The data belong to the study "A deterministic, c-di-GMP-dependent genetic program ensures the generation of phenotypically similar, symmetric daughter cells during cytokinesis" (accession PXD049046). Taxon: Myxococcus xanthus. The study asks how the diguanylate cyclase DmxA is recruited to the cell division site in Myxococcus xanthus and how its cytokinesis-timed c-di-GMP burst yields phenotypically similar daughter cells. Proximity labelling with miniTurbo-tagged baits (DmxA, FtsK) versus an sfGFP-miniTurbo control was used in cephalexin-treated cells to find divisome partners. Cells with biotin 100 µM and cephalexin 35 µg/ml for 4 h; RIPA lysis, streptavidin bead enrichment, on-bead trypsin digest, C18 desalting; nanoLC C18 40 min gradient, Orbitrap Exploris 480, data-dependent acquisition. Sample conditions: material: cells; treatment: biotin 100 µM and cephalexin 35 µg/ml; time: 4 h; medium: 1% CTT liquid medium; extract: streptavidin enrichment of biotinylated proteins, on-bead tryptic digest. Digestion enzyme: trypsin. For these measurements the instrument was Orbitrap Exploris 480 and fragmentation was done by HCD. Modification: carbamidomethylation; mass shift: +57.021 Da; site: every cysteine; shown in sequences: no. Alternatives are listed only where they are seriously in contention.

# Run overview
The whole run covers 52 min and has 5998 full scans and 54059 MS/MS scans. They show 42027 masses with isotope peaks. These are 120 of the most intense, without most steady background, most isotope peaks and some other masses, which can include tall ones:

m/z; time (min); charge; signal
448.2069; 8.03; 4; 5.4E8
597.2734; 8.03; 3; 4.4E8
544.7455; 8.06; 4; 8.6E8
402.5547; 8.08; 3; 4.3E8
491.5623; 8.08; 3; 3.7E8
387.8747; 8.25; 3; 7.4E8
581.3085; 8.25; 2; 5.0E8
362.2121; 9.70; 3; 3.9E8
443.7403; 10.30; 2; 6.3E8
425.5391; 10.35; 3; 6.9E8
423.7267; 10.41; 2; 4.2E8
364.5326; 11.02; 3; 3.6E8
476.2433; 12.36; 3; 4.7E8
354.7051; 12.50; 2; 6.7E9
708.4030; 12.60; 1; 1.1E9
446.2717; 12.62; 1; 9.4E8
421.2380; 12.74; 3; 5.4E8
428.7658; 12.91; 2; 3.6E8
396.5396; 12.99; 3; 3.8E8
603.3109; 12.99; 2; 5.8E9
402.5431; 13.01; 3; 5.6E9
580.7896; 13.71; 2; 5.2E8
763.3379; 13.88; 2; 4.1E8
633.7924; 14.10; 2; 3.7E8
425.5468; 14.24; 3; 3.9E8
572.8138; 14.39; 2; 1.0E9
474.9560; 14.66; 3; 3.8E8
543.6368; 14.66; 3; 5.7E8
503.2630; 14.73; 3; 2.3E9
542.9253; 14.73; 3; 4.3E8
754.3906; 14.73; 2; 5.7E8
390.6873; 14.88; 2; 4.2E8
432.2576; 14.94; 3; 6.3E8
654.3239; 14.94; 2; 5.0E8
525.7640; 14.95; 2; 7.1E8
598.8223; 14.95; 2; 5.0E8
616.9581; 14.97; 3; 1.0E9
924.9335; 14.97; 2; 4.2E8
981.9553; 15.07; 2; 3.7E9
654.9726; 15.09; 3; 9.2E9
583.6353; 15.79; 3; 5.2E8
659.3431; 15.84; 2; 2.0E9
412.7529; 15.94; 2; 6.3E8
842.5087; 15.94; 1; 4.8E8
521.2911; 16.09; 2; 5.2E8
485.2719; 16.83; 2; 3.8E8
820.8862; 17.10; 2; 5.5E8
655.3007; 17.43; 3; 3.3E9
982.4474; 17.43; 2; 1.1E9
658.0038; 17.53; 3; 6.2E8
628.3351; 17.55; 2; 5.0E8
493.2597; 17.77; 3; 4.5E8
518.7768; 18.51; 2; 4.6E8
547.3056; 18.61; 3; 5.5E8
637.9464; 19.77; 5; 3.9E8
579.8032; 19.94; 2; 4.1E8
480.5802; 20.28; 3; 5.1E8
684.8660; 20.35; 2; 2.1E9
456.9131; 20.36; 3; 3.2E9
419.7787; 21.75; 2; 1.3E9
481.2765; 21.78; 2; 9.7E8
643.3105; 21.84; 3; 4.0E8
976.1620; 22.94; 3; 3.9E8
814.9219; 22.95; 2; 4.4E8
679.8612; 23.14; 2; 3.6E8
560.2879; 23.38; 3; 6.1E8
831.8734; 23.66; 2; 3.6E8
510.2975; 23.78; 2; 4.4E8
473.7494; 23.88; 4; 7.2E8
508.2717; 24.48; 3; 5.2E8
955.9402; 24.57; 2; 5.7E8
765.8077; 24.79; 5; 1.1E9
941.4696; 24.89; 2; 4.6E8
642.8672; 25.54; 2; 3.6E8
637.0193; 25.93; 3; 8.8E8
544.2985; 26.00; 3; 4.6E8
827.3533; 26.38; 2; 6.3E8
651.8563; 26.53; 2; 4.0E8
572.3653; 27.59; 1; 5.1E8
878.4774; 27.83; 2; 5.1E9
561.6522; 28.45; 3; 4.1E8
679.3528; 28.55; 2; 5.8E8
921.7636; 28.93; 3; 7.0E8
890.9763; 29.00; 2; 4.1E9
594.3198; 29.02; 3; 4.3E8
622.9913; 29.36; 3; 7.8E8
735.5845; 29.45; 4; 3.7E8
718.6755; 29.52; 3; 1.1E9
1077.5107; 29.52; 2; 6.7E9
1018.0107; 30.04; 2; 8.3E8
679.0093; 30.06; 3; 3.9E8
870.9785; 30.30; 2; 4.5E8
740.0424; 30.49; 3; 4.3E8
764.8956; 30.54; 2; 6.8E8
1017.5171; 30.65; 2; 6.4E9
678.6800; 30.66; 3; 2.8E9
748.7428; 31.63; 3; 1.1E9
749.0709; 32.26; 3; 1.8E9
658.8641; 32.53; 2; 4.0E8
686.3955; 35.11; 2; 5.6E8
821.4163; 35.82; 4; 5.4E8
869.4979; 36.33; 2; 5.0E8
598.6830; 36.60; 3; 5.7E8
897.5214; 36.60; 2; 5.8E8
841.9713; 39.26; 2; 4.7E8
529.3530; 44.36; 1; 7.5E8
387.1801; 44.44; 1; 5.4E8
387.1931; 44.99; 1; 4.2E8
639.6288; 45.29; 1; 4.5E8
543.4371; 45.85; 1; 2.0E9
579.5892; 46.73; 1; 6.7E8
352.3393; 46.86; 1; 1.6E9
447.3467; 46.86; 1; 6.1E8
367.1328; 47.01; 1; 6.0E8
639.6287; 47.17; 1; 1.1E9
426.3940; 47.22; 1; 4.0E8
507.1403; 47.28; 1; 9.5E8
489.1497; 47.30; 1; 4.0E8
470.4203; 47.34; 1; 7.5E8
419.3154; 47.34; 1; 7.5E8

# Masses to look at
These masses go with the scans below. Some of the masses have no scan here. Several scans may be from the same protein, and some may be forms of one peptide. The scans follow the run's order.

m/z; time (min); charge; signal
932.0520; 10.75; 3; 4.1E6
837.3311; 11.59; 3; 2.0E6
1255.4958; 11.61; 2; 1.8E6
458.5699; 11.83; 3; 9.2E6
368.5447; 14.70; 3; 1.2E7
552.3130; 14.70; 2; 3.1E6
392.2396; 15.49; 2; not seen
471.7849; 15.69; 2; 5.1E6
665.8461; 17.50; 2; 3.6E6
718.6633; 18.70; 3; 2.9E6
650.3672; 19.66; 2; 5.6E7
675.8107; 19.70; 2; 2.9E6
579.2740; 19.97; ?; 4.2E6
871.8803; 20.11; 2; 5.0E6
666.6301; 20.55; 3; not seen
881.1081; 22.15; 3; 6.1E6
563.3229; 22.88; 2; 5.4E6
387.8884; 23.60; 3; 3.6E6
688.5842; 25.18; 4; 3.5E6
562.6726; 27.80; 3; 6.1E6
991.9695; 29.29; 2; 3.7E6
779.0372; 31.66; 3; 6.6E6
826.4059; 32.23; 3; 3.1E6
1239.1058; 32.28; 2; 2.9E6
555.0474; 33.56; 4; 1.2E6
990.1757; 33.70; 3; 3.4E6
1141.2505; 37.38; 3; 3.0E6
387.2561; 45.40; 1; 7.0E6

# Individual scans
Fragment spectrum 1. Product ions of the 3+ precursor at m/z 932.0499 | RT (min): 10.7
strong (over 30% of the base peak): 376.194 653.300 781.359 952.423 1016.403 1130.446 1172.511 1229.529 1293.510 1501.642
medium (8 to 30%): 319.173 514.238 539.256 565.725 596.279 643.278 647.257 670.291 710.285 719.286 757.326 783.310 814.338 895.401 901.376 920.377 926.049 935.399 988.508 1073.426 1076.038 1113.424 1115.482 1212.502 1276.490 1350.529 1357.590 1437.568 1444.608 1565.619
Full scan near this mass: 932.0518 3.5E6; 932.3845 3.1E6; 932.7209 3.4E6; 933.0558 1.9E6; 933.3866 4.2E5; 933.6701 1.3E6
Top hit: QRGGDEGGGSDGGYGSQGGYGNQGGYGGSR [95%]; or RQGGDEGGGSDGGYGSQGGYGNQGGYGGSR [5%]
Source protein: Uncharacterized protein (MXAN_7354, Q1CVW1)
Assigned peaks (top candidate): 319.17: y(3); 376.19: y(4); 514.24: b(5); 539.26: y(5); 565.73: b(13)²⁺; 596.28: y(6); 643.28: b(6); 647.26: b(14)²⁺; 653.30: y(7); 670.29: y(14)-H2O²⁺; 710.29: b(16)-H2O²⁺; 719.29: b(16)²⁺; 757.33: b(8); 781.36: y(8); 783.31: b(17)²⁺; 814.34: b(9); 895.40: y(9); 901.38: b(10); 926.05: precursor-H2O³⁺; 935.40: y(10)-NH3; 952.42: y(10); 1016.40: b(11); 1073.43: b(12); 1113.42: b(13)-NH3; 1115.48: y(11); 1130.45: b(13); 1172.51: y(12); 1212.50: y(13)-NH3; 1229.53: y(13); 1276.49: b(14)-NH3; 1293.51: b(14); 1350.53: b(15); 1357.59: y(14); 1437.57: b(16); 1444.61: y(15); 1501.64: y(16); 1565.62: b(17)

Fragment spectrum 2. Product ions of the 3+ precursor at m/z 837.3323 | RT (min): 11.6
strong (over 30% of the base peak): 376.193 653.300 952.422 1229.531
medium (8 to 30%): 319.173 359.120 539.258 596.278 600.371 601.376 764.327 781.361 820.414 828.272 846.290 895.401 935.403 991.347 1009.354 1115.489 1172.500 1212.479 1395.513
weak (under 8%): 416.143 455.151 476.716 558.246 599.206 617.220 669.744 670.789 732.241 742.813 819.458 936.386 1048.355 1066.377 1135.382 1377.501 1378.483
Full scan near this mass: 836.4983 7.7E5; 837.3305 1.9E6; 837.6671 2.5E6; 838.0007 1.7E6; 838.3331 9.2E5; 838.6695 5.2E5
Compared with scan 1, the neutral mass is about 284.15 Da lighter. The peaks in common include that scan's y(6), y(7), y(8), y(9), y(10), y(11), y(12) and y(13). Shifted by that mass: that scan's b(6) to 359.12 (b(4) here), b(10) to 617.22 (b(8) here), b(11) to 732.24 (b(9) here), b(13) to 846.29 (b(11) here), b(14) to 1009.35 (b(12) here).
Top hit: GGDEGGGSDGGYGSQGGYGNQGGYGGSR [99%]
Source protein: Uncharacterized protein (MXAN_7354, Q1CVW1)
Assigned peaks: 319.17: y(3); 359.12: b(4); 376.19: y(4); 416.14: b(5); 455.15: b(6)-H2O; 476.72: y(10)²⁺; 539.26: y(5); 558.25: y(11)²⁺; 596.28: y(6); 599.21: b(8)-H2O; 617.22: b(8); 653.30: y(7); 670.79: y(14)-NH3²⁺; 732.24: b(9); 742.81: y(16)-NH3²⁺; 764.33: y(8)-NH3; 781.36: y(8); 828.27: b(11)-H2O; 846.29: b(11); 895.40: y(9); 935.40: y(10)-NH3; 952.42: y(10); 991.35: b(12)-H2O; 1009.35: b(12); 1048.36: b(13)-H2O; 1066.38: b(13); 1115.49: y(11); 1135.38: b(14)-H2O; 1172.50: y(12); 1229.53: y(13); 1377.50: b(17)-H2O; 1378.48: b(17)-NH3; 1395.51: b(17)

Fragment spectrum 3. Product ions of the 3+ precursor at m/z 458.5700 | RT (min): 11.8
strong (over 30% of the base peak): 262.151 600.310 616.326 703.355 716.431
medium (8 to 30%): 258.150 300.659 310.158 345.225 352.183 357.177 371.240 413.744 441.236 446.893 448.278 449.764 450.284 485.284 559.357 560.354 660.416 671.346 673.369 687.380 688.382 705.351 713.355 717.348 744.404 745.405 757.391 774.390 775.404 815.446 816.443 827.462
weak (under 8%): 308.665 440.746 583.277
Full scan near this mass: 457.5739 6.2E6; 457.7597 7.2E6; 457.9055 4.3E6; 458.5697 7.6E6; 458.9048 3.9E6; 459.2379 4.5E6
Top hit: RTLNDASK[Biotin]SR [90%]
Source protein: Uncharacterized protein (MXAN_7354, Q1CVW1)
Assigned peaks: 262.15: y(2); 300.66: b(5)²⁺; 308.67: y(3)²⁺; 352.18: y(4)²⁺; 371.24: b(3); 485.28: b(4); 600.31: b(5); 616.33: y(3); 671.35: b(6); 703.36: y(4); 774.39: y(5)

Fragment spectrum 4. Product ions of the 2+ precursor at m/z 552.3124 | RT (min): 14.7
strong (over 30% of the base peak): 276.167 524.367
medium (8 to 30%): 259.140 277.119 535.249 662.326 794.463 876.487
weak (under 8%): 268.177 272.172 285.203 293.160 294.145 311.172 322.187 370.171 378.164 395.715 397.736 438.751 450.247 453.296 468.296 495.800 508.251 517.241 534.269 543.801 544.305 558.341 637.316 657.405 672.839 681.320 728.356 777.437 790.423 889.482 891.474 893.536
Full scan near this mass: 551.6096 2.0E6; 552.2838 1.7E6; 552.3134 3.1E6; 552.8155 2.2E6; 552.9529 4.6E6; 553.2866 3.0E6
Top hit: TLVKPDAGFR [90%]
Source protein: Peptidase, S9B (Dipeptidyl peptidase IV) subfamily (MXAN_6038, Q1CZK0)
Assigned peaks: 322.19: y(2); 395.72: y(7)²⁺; 450.25: y(4); 543.80: precursor-NH3²⁺; 662.33: y(6); 790.42: y(7); 889.48: y(8)
Further peaks fit a co-eluting peptide: NPVHVLQAAR/2 at m/z 552.82, with 311.17: b(3); 657.41: y(6); 794.46: y(7); 893.54: y(8)

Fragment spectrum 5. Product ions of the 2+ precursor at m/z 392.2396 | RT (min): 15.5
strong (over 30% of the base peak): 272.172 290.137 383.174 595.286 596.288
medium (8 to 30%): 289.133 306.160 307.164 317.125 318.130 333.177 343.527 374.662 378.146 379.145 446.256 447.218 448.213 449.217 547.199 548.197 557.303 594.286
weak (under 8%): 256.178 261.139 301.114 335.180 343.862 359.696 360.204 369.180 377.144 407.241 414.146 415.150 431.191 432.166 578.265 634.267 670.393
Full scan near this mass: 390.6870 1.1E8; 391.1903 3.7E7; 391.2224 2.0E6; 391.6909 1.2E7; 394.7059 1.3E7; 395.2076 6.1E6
Top hit: LLAVDPR [95%]
Source protein: Peptidase, S9B (Dipeptidyl peptidase IV) subfamily (MXAN_6038, Q1CZK0)
Assigned peaks: 272.17: y(2); 557.30: y(5); 670.39: y(6)

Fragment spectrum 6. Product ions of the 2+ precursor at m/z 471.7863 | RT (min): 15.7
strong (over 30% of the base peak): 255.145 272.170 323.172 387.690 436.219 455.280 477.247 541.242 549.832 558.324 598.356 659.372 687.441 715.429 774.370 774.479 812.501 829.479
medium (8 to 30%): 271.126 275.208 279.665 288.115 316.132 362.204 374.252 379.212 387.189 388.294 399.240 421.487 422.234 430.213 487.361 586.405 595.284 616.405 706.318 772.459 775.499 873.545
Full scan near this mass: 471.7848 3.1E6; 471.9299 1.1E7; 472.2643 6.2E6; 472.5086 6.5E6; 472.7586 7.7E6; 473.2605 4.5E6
Top hit: LGITPVTGGK [99%]
Source protein: Peptidase, S9B (Dipeptidyl peptidase IV) subfamily (MXAN_6038, Q1CZK0)
Assigned peaks: 279.67: y(6)²⁺; 362.20: y(4); 558.32: y(6); 659.37: y(7); 772.46: y(8); 829.48: y(9)
Further peaks fit a co-eluting peptide: M[Oxidation]APPQVSAEVLKK/3 at m/z 471.93, with 275.21: y(2); 316.13: b(3); 388.29: y(3); 487.36: y(4); 541.24: b(5); 616.41: y(5); 687.44: y(6); 873.55: y(8)

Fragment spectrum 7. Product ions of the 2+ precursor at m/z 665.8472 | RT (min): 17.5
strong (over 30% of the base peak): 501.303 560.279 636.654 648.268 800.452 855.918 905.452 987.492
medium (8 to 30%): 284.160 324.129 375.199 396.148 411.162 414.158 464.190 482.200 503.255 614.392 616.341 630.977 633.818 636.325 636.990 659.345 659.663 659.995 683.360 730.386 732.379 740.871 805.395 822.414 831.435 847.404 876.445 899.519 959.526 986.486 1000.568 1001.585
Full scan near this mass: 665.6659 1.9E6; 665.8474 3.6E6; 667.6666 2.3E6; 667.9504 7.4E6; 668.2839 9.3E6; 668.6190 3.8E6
Top hit: GDGTTVGELPSVAK [90%]
Source protein: Peptidase, S9B (Dipeptidyl peptidase IV) subfamily (MXAN_6038, Q1CZK0)
Assigned peaks: 284.16: PSV internal; 414.16: b(5)-H2O; 501.30: y(5); 614.39: y(6); 800.45: y(8); 899.52: y(9); 1000.57: y(10)

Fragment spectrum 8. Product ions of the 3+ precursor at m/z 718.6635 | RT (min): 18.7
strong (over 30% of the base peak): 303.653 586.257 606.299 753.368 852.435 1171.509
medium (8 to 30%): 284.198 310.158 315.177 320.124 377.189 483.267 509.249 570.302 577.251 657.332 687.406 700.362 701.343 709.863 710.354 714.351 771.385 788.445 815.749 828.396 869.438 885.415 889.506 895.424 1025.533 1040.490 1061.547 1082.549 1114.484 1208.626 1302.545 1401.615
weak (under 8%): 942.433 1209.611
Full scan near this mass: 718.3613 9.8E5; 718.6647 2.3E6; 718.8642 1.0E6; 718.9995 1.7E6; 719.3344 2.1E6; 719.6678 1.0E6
Top hit: RSAPASSGGGGGGDGMVFPNYGR [99%]
Source protein: Uncharacterized protein (MXAN_7354, Q1CVW1)
Assigned peaks: 303.65: y(5)²⁺; 315.18: b(3); 377.19: y(6)²⁺; 483.27: b(5); 509.25: y(4); 570.30: b(6); 577.25: b(15)-H2O²⁺; 586.26: b(15)²⁺; 606.30: y(5); 657.33: b(7); 714.35: b(8); 753.37: y(6); 828.40: b(10); 852.44: y(7); 885.42: b(11); 942.43: b(12); 1040.49: y(9); 1114.48: b(14); 1171.51: b(15); 1302.55: b(16); 1401.62: b(17)

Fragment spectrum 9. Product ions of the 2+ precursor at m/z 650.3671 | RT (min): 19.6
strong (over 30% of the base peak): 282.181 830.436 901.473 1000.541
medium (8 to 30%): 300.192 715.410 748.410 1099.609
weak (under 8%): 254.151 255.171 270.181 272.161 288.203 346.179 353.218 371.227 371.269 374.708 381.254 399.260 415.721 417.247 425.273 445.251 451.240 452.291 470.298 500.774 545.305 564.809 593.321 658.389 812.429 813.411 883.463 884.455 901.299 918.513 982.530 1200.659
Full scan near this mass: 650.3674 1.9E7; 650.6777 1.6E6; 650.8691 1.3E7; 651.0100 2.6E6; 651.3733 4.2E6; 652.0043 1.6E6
Top hit: LSVVAEQLANQK [40%]; or LVSVAEQLANQK [35%]
Assigned peaks (top candidate): 270.18: VVA internal; 282.18: b(3)-H2O; 300.19: b(3); 381.25: b(4)-H2O; 399.26: b(4); 415.72: y(7)²⁺; 451.24: y(8)²⁺; 452.29: b(5)-H2O; 470.30: b(5); 500.77: y(9)²⁺; 812.43: y(7)-H2O; 813.41: y(7)-NH3; 830.44: y(7); 883.46: y(8)-H2O; 901.47: y(8); 982.53: y(9)-H2O; 1000.54: y(9); 1099.61: y(10)
Further peaks fit a co-eluting peptide: VTVVANGIQEIR/2 at m/z 649.87, with 288.20: y(2); 417.25: y(3); 545.31: y(4); 658.39: y(5); 715.41: y(6)

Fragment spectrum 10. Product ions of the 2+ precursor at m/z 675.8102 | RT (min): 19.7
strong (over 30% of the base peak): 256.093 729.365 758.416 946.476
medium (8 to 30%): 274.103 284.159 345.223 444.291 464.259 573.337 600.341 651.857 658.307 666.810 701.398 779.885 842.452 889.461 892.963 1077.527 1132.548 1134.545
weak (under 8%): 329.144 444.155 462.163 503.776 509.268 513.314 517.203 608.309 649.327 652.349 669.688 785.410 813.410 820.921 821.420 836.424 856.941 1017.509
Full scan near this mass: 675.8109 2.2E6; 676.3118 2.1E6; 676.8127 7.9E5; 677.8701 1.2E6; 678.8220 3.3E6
Top hit: DTGMGMGQEVLGR [99%]
Source protein: histidine kinase (HNV28_22005, A0A7Y4MTU9)
Assigned peaks: 256.09: b(3)-H2O; 274.10: b(3); 345.22: y(3); 444.16: b(5)-H2O; 444.29: y(4); 462.16: b(5); 573.34: y(5); 666.81: precursor-H2O²⁺; 701.40: y(6); 758.42: y(7); 889.46: y(8); 946.48: y(9); 1077.53: y(10); 1134.55: y(11)

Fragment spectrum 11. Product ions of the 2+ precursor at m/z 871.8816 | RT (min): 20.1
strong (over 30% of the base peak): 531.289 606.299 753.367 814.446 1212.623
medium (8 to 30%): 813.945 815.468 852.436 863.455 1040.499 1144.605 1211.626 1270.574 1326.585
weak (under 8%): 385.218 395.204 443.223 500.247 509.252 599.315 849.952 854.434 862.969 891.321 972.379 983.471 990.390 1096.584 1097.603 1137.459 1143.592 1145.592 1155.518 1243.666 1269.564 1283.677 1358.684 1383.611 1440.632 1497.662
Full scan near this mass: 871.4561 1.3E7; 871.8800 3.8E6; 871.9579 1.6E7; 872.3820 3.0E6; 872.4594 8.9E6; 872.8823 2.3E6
Relative to scan 8, this peptide measures about 411.22 Da lighter. Shared peaks include that scan's y(4), y(5), y(6), y(7) and y(9). Moved by the same mass: that scan's b(16) to 891.32 (b(12) here), b(17) to 990.39 (b(13) here).
Top hit: ASSGGGGGGDGMVFPNYGR [99%]
Source protein: Uncharacterized protein (MXAN_7354, Q1CVW1)
Assigned peaks: 395.20: y(3); 509.25: y(4); 606.30: y(5); 753.37: y(6); 852.44: y(7); 891.32: b(12); 972.38: b(13)-H2O; 983.47: y(8); 990.39: b(13); 1040.50: y(9); 1137.46: b(14); 1155.52: y(10); 1269.56: y(12); 1270.57: y(12) 13C; 1326.59: y(13); 1383.61: y(14); 1440.63: y(15); 1497.66: y(16)

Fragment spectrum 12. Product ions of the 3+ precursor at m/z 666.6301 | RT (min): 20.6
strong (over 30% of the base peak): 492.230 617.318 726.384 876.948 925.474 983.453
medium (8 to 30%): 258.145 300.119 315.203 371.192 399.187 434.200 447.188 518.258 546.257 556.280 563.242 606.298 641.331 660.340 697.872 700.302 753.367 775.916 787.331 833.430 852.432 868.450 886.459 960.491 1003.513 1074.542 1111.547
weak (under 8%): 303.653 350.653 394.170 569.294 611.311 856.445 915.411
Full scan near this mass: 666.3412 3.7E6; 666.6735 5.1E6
Against scan 8, this peptide measures about 156.10 Da lighter. Recurring here: scan 8's y(5), y(5)²⁺, y(6) and y(7).
Top hit: SAPASSGGGGGGDGMVFPNYGR [60%]
Source protein: Uncharacterized protein (MXAN_7354, Q1CVW1), if the peptide is right
Assigned peaks: 303.65: y(5)²⁺; 606.30: y(5); 753.37: y(6); 852.43: y(7)
Further peaks fit a co-eluting peptide: FPSDVGLGIKPVSHEGSDR/3 at m/z 666.34, with 434.20: y(4); 447.19: b(4); 546.26: b(5); 563.24: y(5); 700.30: y(6); 787.33: y(7); 983.45: y(9); 1111.55: y(10)

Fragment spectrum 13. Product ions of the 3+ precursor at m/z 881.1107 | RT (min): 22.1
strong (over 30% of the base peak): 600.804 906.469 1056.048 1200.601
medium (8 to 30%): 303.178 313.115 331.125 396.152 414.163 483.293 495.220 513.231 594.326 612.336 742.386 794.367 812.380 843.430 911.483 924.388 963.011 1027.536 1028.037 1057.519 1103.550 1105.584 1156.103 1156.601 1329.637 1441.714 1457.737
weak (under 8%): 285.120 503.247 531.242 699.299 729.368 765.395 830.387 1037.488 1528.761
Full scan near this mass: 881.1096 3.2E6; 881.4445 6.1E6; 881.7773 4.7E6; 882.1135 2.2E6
Top hit: GDGTTVGELPSVAKEPPYTPNVEQR [99%]
Source protein: Peptidase, S9B (Dipeptidyl peptidase IV) subfamily (MXAN_6038, Q1CZK0)
Assigned peaks: 303.18: y(2); 313.12: b(4)-H2O; 331.13: b(4); 414.16: b(5)-H2O; 483.29: PSVAK internal; 503.25: a(6); 513.23: b(6)-H2O; 531.24: b(6); 600.80: y(10)²⁺; 612.34: PSVAKE internal; 699.30: b(8)-H2O; 729.37: y(12)²⁺; 742.39: y(6); 812.38: b(9)-H2O; 830.39: b(9); 843.43: y(7); 906.47: y(16)²⁺; 963.01: y(17)²⁺; 1027.54: y(18)²⁺; 1028.04: y(18)²⁺ 13C; 1056.05: y(19)²⁺; 1103.55: y(9); 1105.58: y(20)²⁺; 1156.10: y(21)²⁺; 1156.60: y(21)²⁺ 13C; 1200.60: y(10); 1329.64: y(11); 1441.71: b(15); 1457.74: y(12); 1528.76: y(13)

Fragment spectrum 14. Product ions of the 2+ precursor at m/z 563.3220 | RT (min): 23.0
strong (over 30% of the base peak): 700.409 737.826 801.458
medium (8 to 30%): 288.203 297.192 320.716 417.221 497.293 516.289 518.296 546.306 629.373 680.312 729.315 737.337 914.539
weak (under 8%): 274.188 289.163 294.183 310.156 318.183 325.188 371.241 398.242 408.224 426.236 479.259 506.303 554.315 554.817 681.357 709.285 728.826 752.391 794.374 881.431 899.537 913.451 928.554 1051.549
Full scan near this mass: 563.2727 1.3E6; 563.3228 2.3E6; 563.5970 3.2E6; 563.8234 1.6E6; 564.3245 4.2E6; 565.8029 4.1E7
Top hit: GGPLTALVQNR [99%]
Source protein: Peptidase, S9B (Dipeptidyl peptidase IV) subfamily (MXAN_6038, Q1CZK0)
Assigned peaks: 289.16: y(2); 297.19: a(4); 325.19: b(4); 398.24: a(5); 408.22: b(5)-H2O; 417.22: y(3); 426.24: b(5); 479.26: b(6)-H2O; 497.29: y(9)-H2O²⁺; 506.30: y(9)²⁺; 516.29: y(4); 554.32: precursor-H2O²⁺; 554.82: precursor-H2O²⁺ 13C; 629.37: y(5); 700.41: y(6); 801.46: y(7); 914.54: y(8)

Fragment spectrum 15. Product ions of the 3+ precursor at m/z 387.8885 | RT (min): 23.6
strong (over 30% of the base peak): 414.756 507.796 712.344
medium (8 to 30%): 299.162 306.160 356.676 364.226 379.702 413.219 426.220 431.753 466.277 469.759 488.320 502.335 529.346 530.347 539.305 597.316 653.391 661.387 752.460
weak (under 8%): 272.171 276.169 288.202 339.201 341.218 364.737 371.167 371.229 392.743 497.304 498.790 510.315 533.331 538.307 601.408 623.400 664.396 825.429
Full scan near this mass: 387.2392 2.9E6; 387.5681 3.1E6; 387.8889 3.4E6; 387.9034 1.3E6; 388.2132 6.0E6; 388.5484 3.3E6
Top hit: FWTSLVRPR [99%]
Source protein: Peptidase, S9B (Dipeptidyl peptidase IV) subfamily (MXAN_6038, Q1CZK0)
Assigned peaks: 272.17: y(2); 306.16: a(2); 364.23: y(6)²⁺; 414.76: y(7)²⁺; 498.79: y(8)-H2O²⁺; 507.80: y(8)²⁺; 510.32: y(4)-NH3; 623.40: y(5)-NH3

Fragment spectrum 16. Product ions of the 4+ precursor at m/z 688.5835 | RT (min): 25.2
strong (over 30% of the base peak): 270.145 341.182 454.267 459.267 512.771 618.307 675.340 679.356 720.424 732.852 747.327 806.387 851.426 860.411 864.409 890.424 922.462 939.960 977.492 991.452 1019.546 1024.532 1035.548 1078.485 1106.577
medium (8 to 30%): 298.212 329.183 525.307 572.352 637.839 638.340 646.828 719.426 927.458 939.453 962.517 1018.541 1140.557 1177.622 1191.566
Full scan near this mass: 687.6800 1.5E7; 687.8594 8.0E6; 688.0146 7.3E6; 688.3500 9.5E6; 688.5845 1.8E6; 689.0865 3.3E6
Top hit: YIQKDDTLYFN[Deamidated]GGPNPTQSHLWR [90%]
Source protein: Peptidase, S9B (Dipeptidyl peptidase IV) subfamily (MXAN_6038, Q1CZK0)
Assigned peaks: 512.77: y(8)²⁺; 646.83: y(11)²⁺; 675.34: y(12)²⁺; 732.85: y(13)²⁺; 806.39: y(14)²⁺; 864.41: b(7); 977.49: b(8); 1024.53: y(8); 1140.56: b(9)

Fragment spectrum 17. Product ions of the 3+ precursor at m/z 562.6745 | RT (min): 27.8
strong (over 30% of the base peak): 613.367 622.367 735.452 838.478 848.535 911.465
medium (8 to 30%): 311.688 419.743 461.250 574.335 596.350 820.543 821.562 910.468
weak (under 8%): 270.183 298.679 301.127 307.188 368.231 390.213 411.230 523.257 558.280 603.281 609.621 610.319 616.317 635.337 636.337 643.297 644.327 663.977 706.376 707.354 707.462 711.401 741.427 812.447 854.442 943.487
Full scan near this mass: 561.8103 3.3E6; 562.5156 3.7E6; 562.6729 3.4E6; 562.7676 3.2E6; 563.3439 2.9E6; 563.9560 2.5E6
Top hit: RPTPVALLPQPLVER [90%]
Source protein: Metalloprotease TldD (tldD, A0AAE6KS01)
Assigned peaks: 307.19: y(5)²⁺; 311.69: b(6)²⁺; 368.23: b(7)²⁺; 411.23: y(7)-NH3²⁺; 419.74: y(7)²⁺; 613.37: y(5); 622.37: b(6); 707.46: a(7); 735.45: b(7); 741.43: y(6); 820.54: a(8); 838.48: y(7); 848.54: b(8)
Further peaks fit a co-eluting peptide: GSIYHSHSFDATMTHIAGWK/4 at m/z 562.27, with 390.21: y(3); 461.25: y(4); 574.34: y(5); 812.45: y(7); 943.49: y(8)

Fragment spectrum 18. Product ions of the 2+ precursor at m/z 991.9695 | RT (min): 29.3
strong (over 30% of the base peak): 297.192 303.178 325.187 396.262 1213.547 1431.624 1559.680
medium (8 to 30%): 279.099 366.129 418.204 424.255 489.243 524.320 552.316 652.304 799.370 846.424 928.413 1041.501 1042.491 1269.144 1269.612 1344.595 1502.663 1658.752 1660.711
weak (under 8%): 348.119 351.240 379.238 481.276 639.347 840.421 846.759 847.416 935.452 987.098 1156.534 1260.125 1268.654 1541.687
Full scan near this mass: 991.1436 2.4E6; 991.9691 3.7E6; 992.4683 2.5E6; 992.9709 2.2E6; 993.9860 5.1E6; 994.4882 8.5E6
Top hit: GGPIVGASMGDLEFYAN[Deamidated]GAR [98%]
Source protein: Uncharacterized protein (MXAN_7354, Q1CVW1)
Assigned peaks: 297.19: a(4); 303.18: y(3); 325.19: b(4); 396.26: a(5); 418.20: y(4); 424.26: b(5); 481.28: b(6); 489.24: y(5); 524.32: a(7); 552.32: b(7); 639.35: b(8); 652.30: y(6); 799.37: y(7); 928.41: y(8); 1041.50: y(9); 1156.53: y(10); 1213.55: y(11); 1344.60: y(12); 1431.62: y(13); 1502.66: y(14); 1541.69: y(15)-H2O; 1559.68: y(15); 1658.75: y(16)

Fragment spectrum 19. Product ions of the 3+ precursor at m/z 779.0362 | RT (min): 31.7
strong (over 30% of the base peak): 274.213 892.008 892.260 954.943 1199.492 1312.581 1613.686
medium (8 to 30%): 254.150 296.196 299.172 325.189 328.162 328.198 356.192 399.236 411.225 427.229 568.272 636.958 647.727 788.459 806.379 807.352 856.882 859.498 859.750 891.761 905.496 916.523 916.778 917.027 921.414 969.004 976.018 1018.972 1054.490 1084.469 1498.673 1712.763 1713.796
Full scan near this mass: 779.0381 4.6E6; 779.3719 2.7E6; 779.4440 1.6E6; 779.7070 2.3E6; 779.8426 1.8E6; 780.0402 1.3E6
Top hit: AGVAGAPVVDWLDYDTHYTER [99%]
Source protein: Peptidase, S9B (Dipeptidyl peptidase IV) subfamily (MXAN_6038, Q1CZK0)
Assigned peaks: 296.20: PVV internal; 299.17: b(4); 325.19: GAPV internal; 328.20: a(5); 356.19: b(5); 399.24: a(6); 411.23: PVVD internal; 427.23: b(6); 568.27: y(4); 806.38: y(6); 807.35: y(12)²⁺; 856.88: y(13)²⁺; 921.41: y(7); 954.94: y(15)²⁺; 1018.97: y(17)²⁺; 1054.49: y(18)²⁺; 1084.47: y(8); 1199.49: y(9); 1312.58: y(10); 1498.67: y(11); 1613.69: y(12); 1712.76: y(13)

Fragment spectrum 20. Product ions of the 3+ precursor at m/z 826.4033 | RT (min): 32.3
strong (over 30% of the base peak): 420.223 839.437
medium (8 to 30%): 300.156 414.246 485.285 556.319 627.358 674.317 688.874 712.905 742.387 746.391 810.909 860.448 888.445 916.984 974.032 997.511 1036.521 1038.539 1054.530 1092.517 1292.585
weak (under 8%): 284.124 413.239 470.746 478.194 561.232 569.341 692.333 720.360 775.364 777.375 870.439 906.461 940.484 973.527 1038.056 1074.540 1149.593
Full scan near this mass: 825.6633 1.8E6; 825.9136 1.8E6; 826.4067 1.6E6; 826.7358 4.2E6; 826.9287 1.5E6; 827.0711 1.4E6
Top hit: SGEGFTLTLGEMSIGGTPDAAAPAAR [99%]
Source protein: Uncharacterized protein (MXAN_7354, Q1CVW1)
Assigned peaks: 284.12: PDA internal; 300.16: LGE internal; 414.25: y(4); 420.22: y(9)²⁺; 470.75: y(10)²⁺; 478.19: b(5); 485.29: y(5); 556.32: y(6); 561.23: b(6)-H2O; 627.36: y(7); 674.32: b(7)-H2O; 692.33: b(7); 742.39: y(8); 775.36: b(8)-H2O; 777.38: y(17)-H2O²⁺; 839.44: y(9); 888.45: b(9)-H2O; 906.46: b(9); 940.48: y(10); 997.51: y(11); 1036.52: y(12)-H2O; 1054.53: y(12); 1092.52: b(11); 1149.59: y(13)-H2O; 1292.59: b(13)-H2O

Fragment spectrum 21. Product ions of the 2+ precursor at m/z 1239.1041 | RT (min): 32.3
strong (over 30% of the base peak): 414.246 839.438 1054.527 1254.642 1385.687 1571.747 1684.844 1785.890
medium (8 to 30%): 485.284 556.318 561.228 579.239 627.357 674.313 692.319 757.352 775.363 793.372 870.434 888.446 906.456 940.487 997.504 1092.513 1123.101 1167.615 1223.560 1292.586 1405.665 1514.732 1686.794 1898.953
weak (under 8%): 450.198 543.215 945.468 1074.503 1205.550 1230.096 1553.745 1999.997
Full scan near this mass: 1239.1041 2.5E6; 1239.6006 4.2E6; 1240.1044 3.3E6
Same neutral mass as scan 20, in a different charge state and at about the same time. Shared peaks include scan 20's y(4), y(5), y(6), y(7), y(9), y(10), y(11) and y(12).
Top hit: SGEGFTLTLGEMSIGGTPDAAAPAAR [99%]
Source protein: Uncharacterized protein (MXAN_7354, Q1CVW1)
Assigned peaks: 414.25: y(4); 485.28: y(5); 556.32: y(6); 561.23: b(6)-H2O; 579.24: b(6); 627.36: y(7); 674.31: b(7)-H2O; 692.32: b(7); 775.36: b(8)-H2O; 793.37: b(8); 839.44: y(9); 888.45: b(9)-H2O; 906.46: b(9); 940.49: y(10); 945.47: b(10)-H2O; 997.50: y(11); 1054.53: y(12); 1074.50: b(11)-H2O; 1092.51: b(11); 1167.62: y(13); 1205.55: b(12)-H2O; 1223.56: b(12); 1230.10: precursor-H2O²⁺; 1254.64: y(14); 1292.59: b(13)-H2O; 1385.69: y(15); 1405.67: b(14)-H2O; 1514.73: y(16); 1553.75: y(17)-H2O; 1571.75: y(17); 1684.84: y(18); 1785.89: y(19); 1898.95: y(20); 2000.00: y(21)

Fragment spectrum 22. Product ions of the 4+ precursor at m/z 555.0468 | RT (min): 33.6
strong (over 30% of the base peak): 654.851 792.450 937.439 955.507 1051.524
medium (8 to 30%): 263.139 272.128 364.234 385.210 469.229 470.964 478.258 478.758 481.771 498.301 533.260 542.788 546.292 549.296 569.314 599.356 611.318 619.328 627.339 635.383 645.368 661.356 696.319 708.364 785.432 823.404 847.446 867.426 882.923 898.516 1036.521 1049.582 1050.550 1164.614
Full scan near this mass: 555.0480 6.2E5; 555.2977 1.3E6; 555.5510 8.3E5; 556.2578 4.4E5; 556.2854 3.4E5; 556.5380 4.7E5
Top hit: LLLIHGTADDNVYFFHTLK [90%]
Source protein: Peptidase, S9B (Dipeptidyl peptidase IV) subfamily (MXAN_6038, Q1CZK0)
Assigned peaks: 364.23: LIH internal; 478.26: y(7)²⁺; 498.30: y(4); 645.37: y(5); 792.45: y(6); 882.92: y(15)²⁺; 955.51: y(7); 1049.58: b(10)

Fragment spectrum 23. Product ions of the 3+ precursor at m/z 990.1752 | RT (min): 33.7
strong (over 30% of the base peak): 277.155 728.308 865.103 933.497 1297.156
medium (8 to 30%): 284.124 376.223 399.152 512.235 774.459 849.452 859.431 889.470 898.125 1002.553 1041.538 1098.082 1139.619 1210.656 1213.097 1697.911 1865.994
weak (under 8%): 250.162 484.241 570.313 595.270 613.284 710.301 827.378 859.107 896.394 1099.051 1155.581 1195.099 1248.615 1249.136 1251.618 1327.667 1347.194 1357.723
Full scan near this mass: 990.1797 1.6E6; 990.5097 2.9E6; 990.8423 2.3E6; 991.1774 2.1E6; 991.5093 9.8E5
Top hit: no reliable match

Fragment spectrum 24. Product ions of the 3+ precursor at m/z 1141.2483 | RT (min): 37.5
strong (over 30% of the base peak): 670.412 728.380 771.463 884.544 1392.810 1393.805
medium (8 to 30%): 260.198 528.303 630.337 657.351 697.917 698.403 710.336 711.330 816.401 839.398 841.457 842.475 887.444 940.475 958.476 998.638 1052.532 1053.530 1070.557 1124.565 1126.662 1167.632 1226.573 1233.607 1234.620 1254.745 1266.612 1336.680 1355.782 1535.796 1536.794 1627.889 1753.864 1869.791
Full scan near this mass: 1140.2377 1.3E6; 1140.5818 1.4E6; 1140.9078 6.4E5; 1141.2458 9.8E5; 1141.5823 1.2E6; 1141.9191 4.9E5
Top hit: TQPTSNVQTLYAFDVESGQTQELLTPEAILK [90%]
Source protein: Peptidase, S9B (Dipeptidyl peptidase IV) subfamily (MXAN_6038, Q1CZK0)
Assigned peaks: 260.20: y(2); 670.41: y(6); 710.34: b(7)-H2O; 711.33: b(7)-NH3; 771.46: y(7); 839.40: b(8)-NH3; 884.54: y(8); 1052.53: b(10)-H2O; 1053.53: b(10)-NH3; 1070.56: b(10); 1126.66: y(10); 1233.61: b(11); 1234.62: b(11) 13C; 1254.75: y(11); 1355.78: y(12); 1627.89: y(15)

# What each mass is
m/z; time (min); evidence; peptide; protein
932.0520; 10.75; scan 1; QRGGDEGGGSDGGYGSQGGYGNQGGYGGSR; Uncharacterized protein (Q1CVW1)
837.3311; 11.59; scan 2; GGDEGGGSDGGYGSQGGYGNQGGYGGSR; Uncharacterized protein (Q1CVW1)
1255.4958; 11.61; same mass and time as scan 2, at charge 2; GGDEGGGSDGGYGSQGGYGNQGGYGGSR; Uncharacterized protein (Q1CVW1)
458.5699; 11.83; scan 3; RTLNDASK[Biotin]SR; Uncharacterized protein (Q1CVW1)
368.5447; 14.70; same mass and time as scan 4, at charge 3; TLVKPDAGFR; Peptidase, S9B (Dipeptidyl peptidase IV) subfamily (Q1CZK0)
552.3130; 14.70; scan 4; TLVKPDAGFR; Peptidase, S9B (Dipeptidyl peptidase IV) subfamily (Q1CZK0)
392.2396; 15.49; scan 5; LLAVDPR; Peptidase, S9B (Dipeptidyl peptidase IV) subfamily (Q1CZK0)
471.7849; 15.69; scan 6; LGITPVTGGK; Peptidase, S9B (Dipeptidyl peptidase IV) subfamily (Q1CZK0)
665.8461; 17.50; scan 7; GDGTTVGELPSVAK; Peptidase, S9B (Dipeptidyl peptidase IV) subfamily (Q1CZK0)
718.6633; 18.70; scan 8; RSAPASSGGGGGGDGMVFPNYGR; Uncharacterized protein (Q1CVW1)
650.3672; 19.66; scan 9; LSVVAEQLANQK (only a guess); -
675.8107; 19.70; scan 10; DTGMGMGQEVLGR; histidine kinase (A0A7Y4MTU9)
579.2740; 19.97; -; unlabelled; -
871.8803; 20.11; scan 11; ASSGGGGGGDGMVFPNYGR; Uncharacterized protein (Q1CVW1)
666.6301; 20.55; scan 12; SAPASSGGGGGGDGMVFPNYGR (uncertain); Uncharacterized protein (Q1CVW1), if the peptide is right
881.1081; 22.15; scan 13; GDGTTVGELPSVAKEPPYTPNVEQR; Peptidase, S9B (Dipeptidyl peptidase IV) subfamily (Q1CZK0)
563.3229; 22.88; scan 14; GGPLTALVQNR; Peptidase, S9B (Dipeptidyl peptidase IV) subfamily (Q1CZK0)
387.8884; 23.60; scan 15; FWTSLVRPR; Peptidase, S9B (Dipeptidyl peptidase IV) subfamily (Q1CZK0)
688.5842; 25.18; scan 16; YIQKDDTLYFN[Deamidated]GGPNPTQSHLWR; Peptidase, S9B (Dipeptidyl peptidase IV) subfamily (Q1CZK0)
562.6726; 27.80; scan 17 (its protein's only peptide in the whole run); RPTPVALLPQPLVER; tldD (rests on one peptide)
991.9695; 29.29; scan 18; GGPIVGASMGDLEFYAN[Deamidated]GAR; Uncharacterized protein (Q1CVW1)
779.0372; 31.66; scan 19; AGVAGAPVVDWLDYDTHYTER; Peptidase, S9B (Dipeptidyl peptidase IV) subfamily (Q1CZK0)
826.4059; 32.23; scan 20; SGEGFTLTLGEMSIGGTPDAAAPAAR; Uncharacterized protein (Q1CVW1)
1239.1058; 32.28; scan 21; SGEGFTLTLGEMSIGGTPDAAAPAAR; Uncharacterized protein (Q1CVW1)
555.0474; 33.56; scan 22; LLLIHGTADDNVYFFHTLK; Peptidase, S9B (Dipeptidyl peptidase IV) subfamily (Q1CZK0)
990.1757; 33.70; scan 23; unlabelled; -
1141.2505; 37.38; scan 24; TQPTSNVQTLYAFDVESGQTQELLTPEAILK; Peptidase, S9B (Dipeptidyl peptidase IV) subfamily (Q1CZK0)
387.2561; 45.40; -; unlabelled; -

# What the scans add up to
- Scans 1, 2, 3, 8, 11, 18, 20 and 21: 7 peptides of Uncharacterized protein (MXAN_7354, Q1CVW1). These scans cover residues 30-78, 81-110 and 129-158 of its 184 residues. Scan 12 may belong here too.
- Scans 4, 5, 6, 7, 13, 14, 15, 16, 19, 22 and 24: 11 peptides of Peptidase, S9B (Dipeptidyl peptidase IV) subfamily (MXAN_6038, Q1CZK0). These scans cover residues 68-98, 272-281, 303-313, 320-326, 382-391, 396-418, 464-488, 495-503, 621-641 and 671-689 of its 734 residues.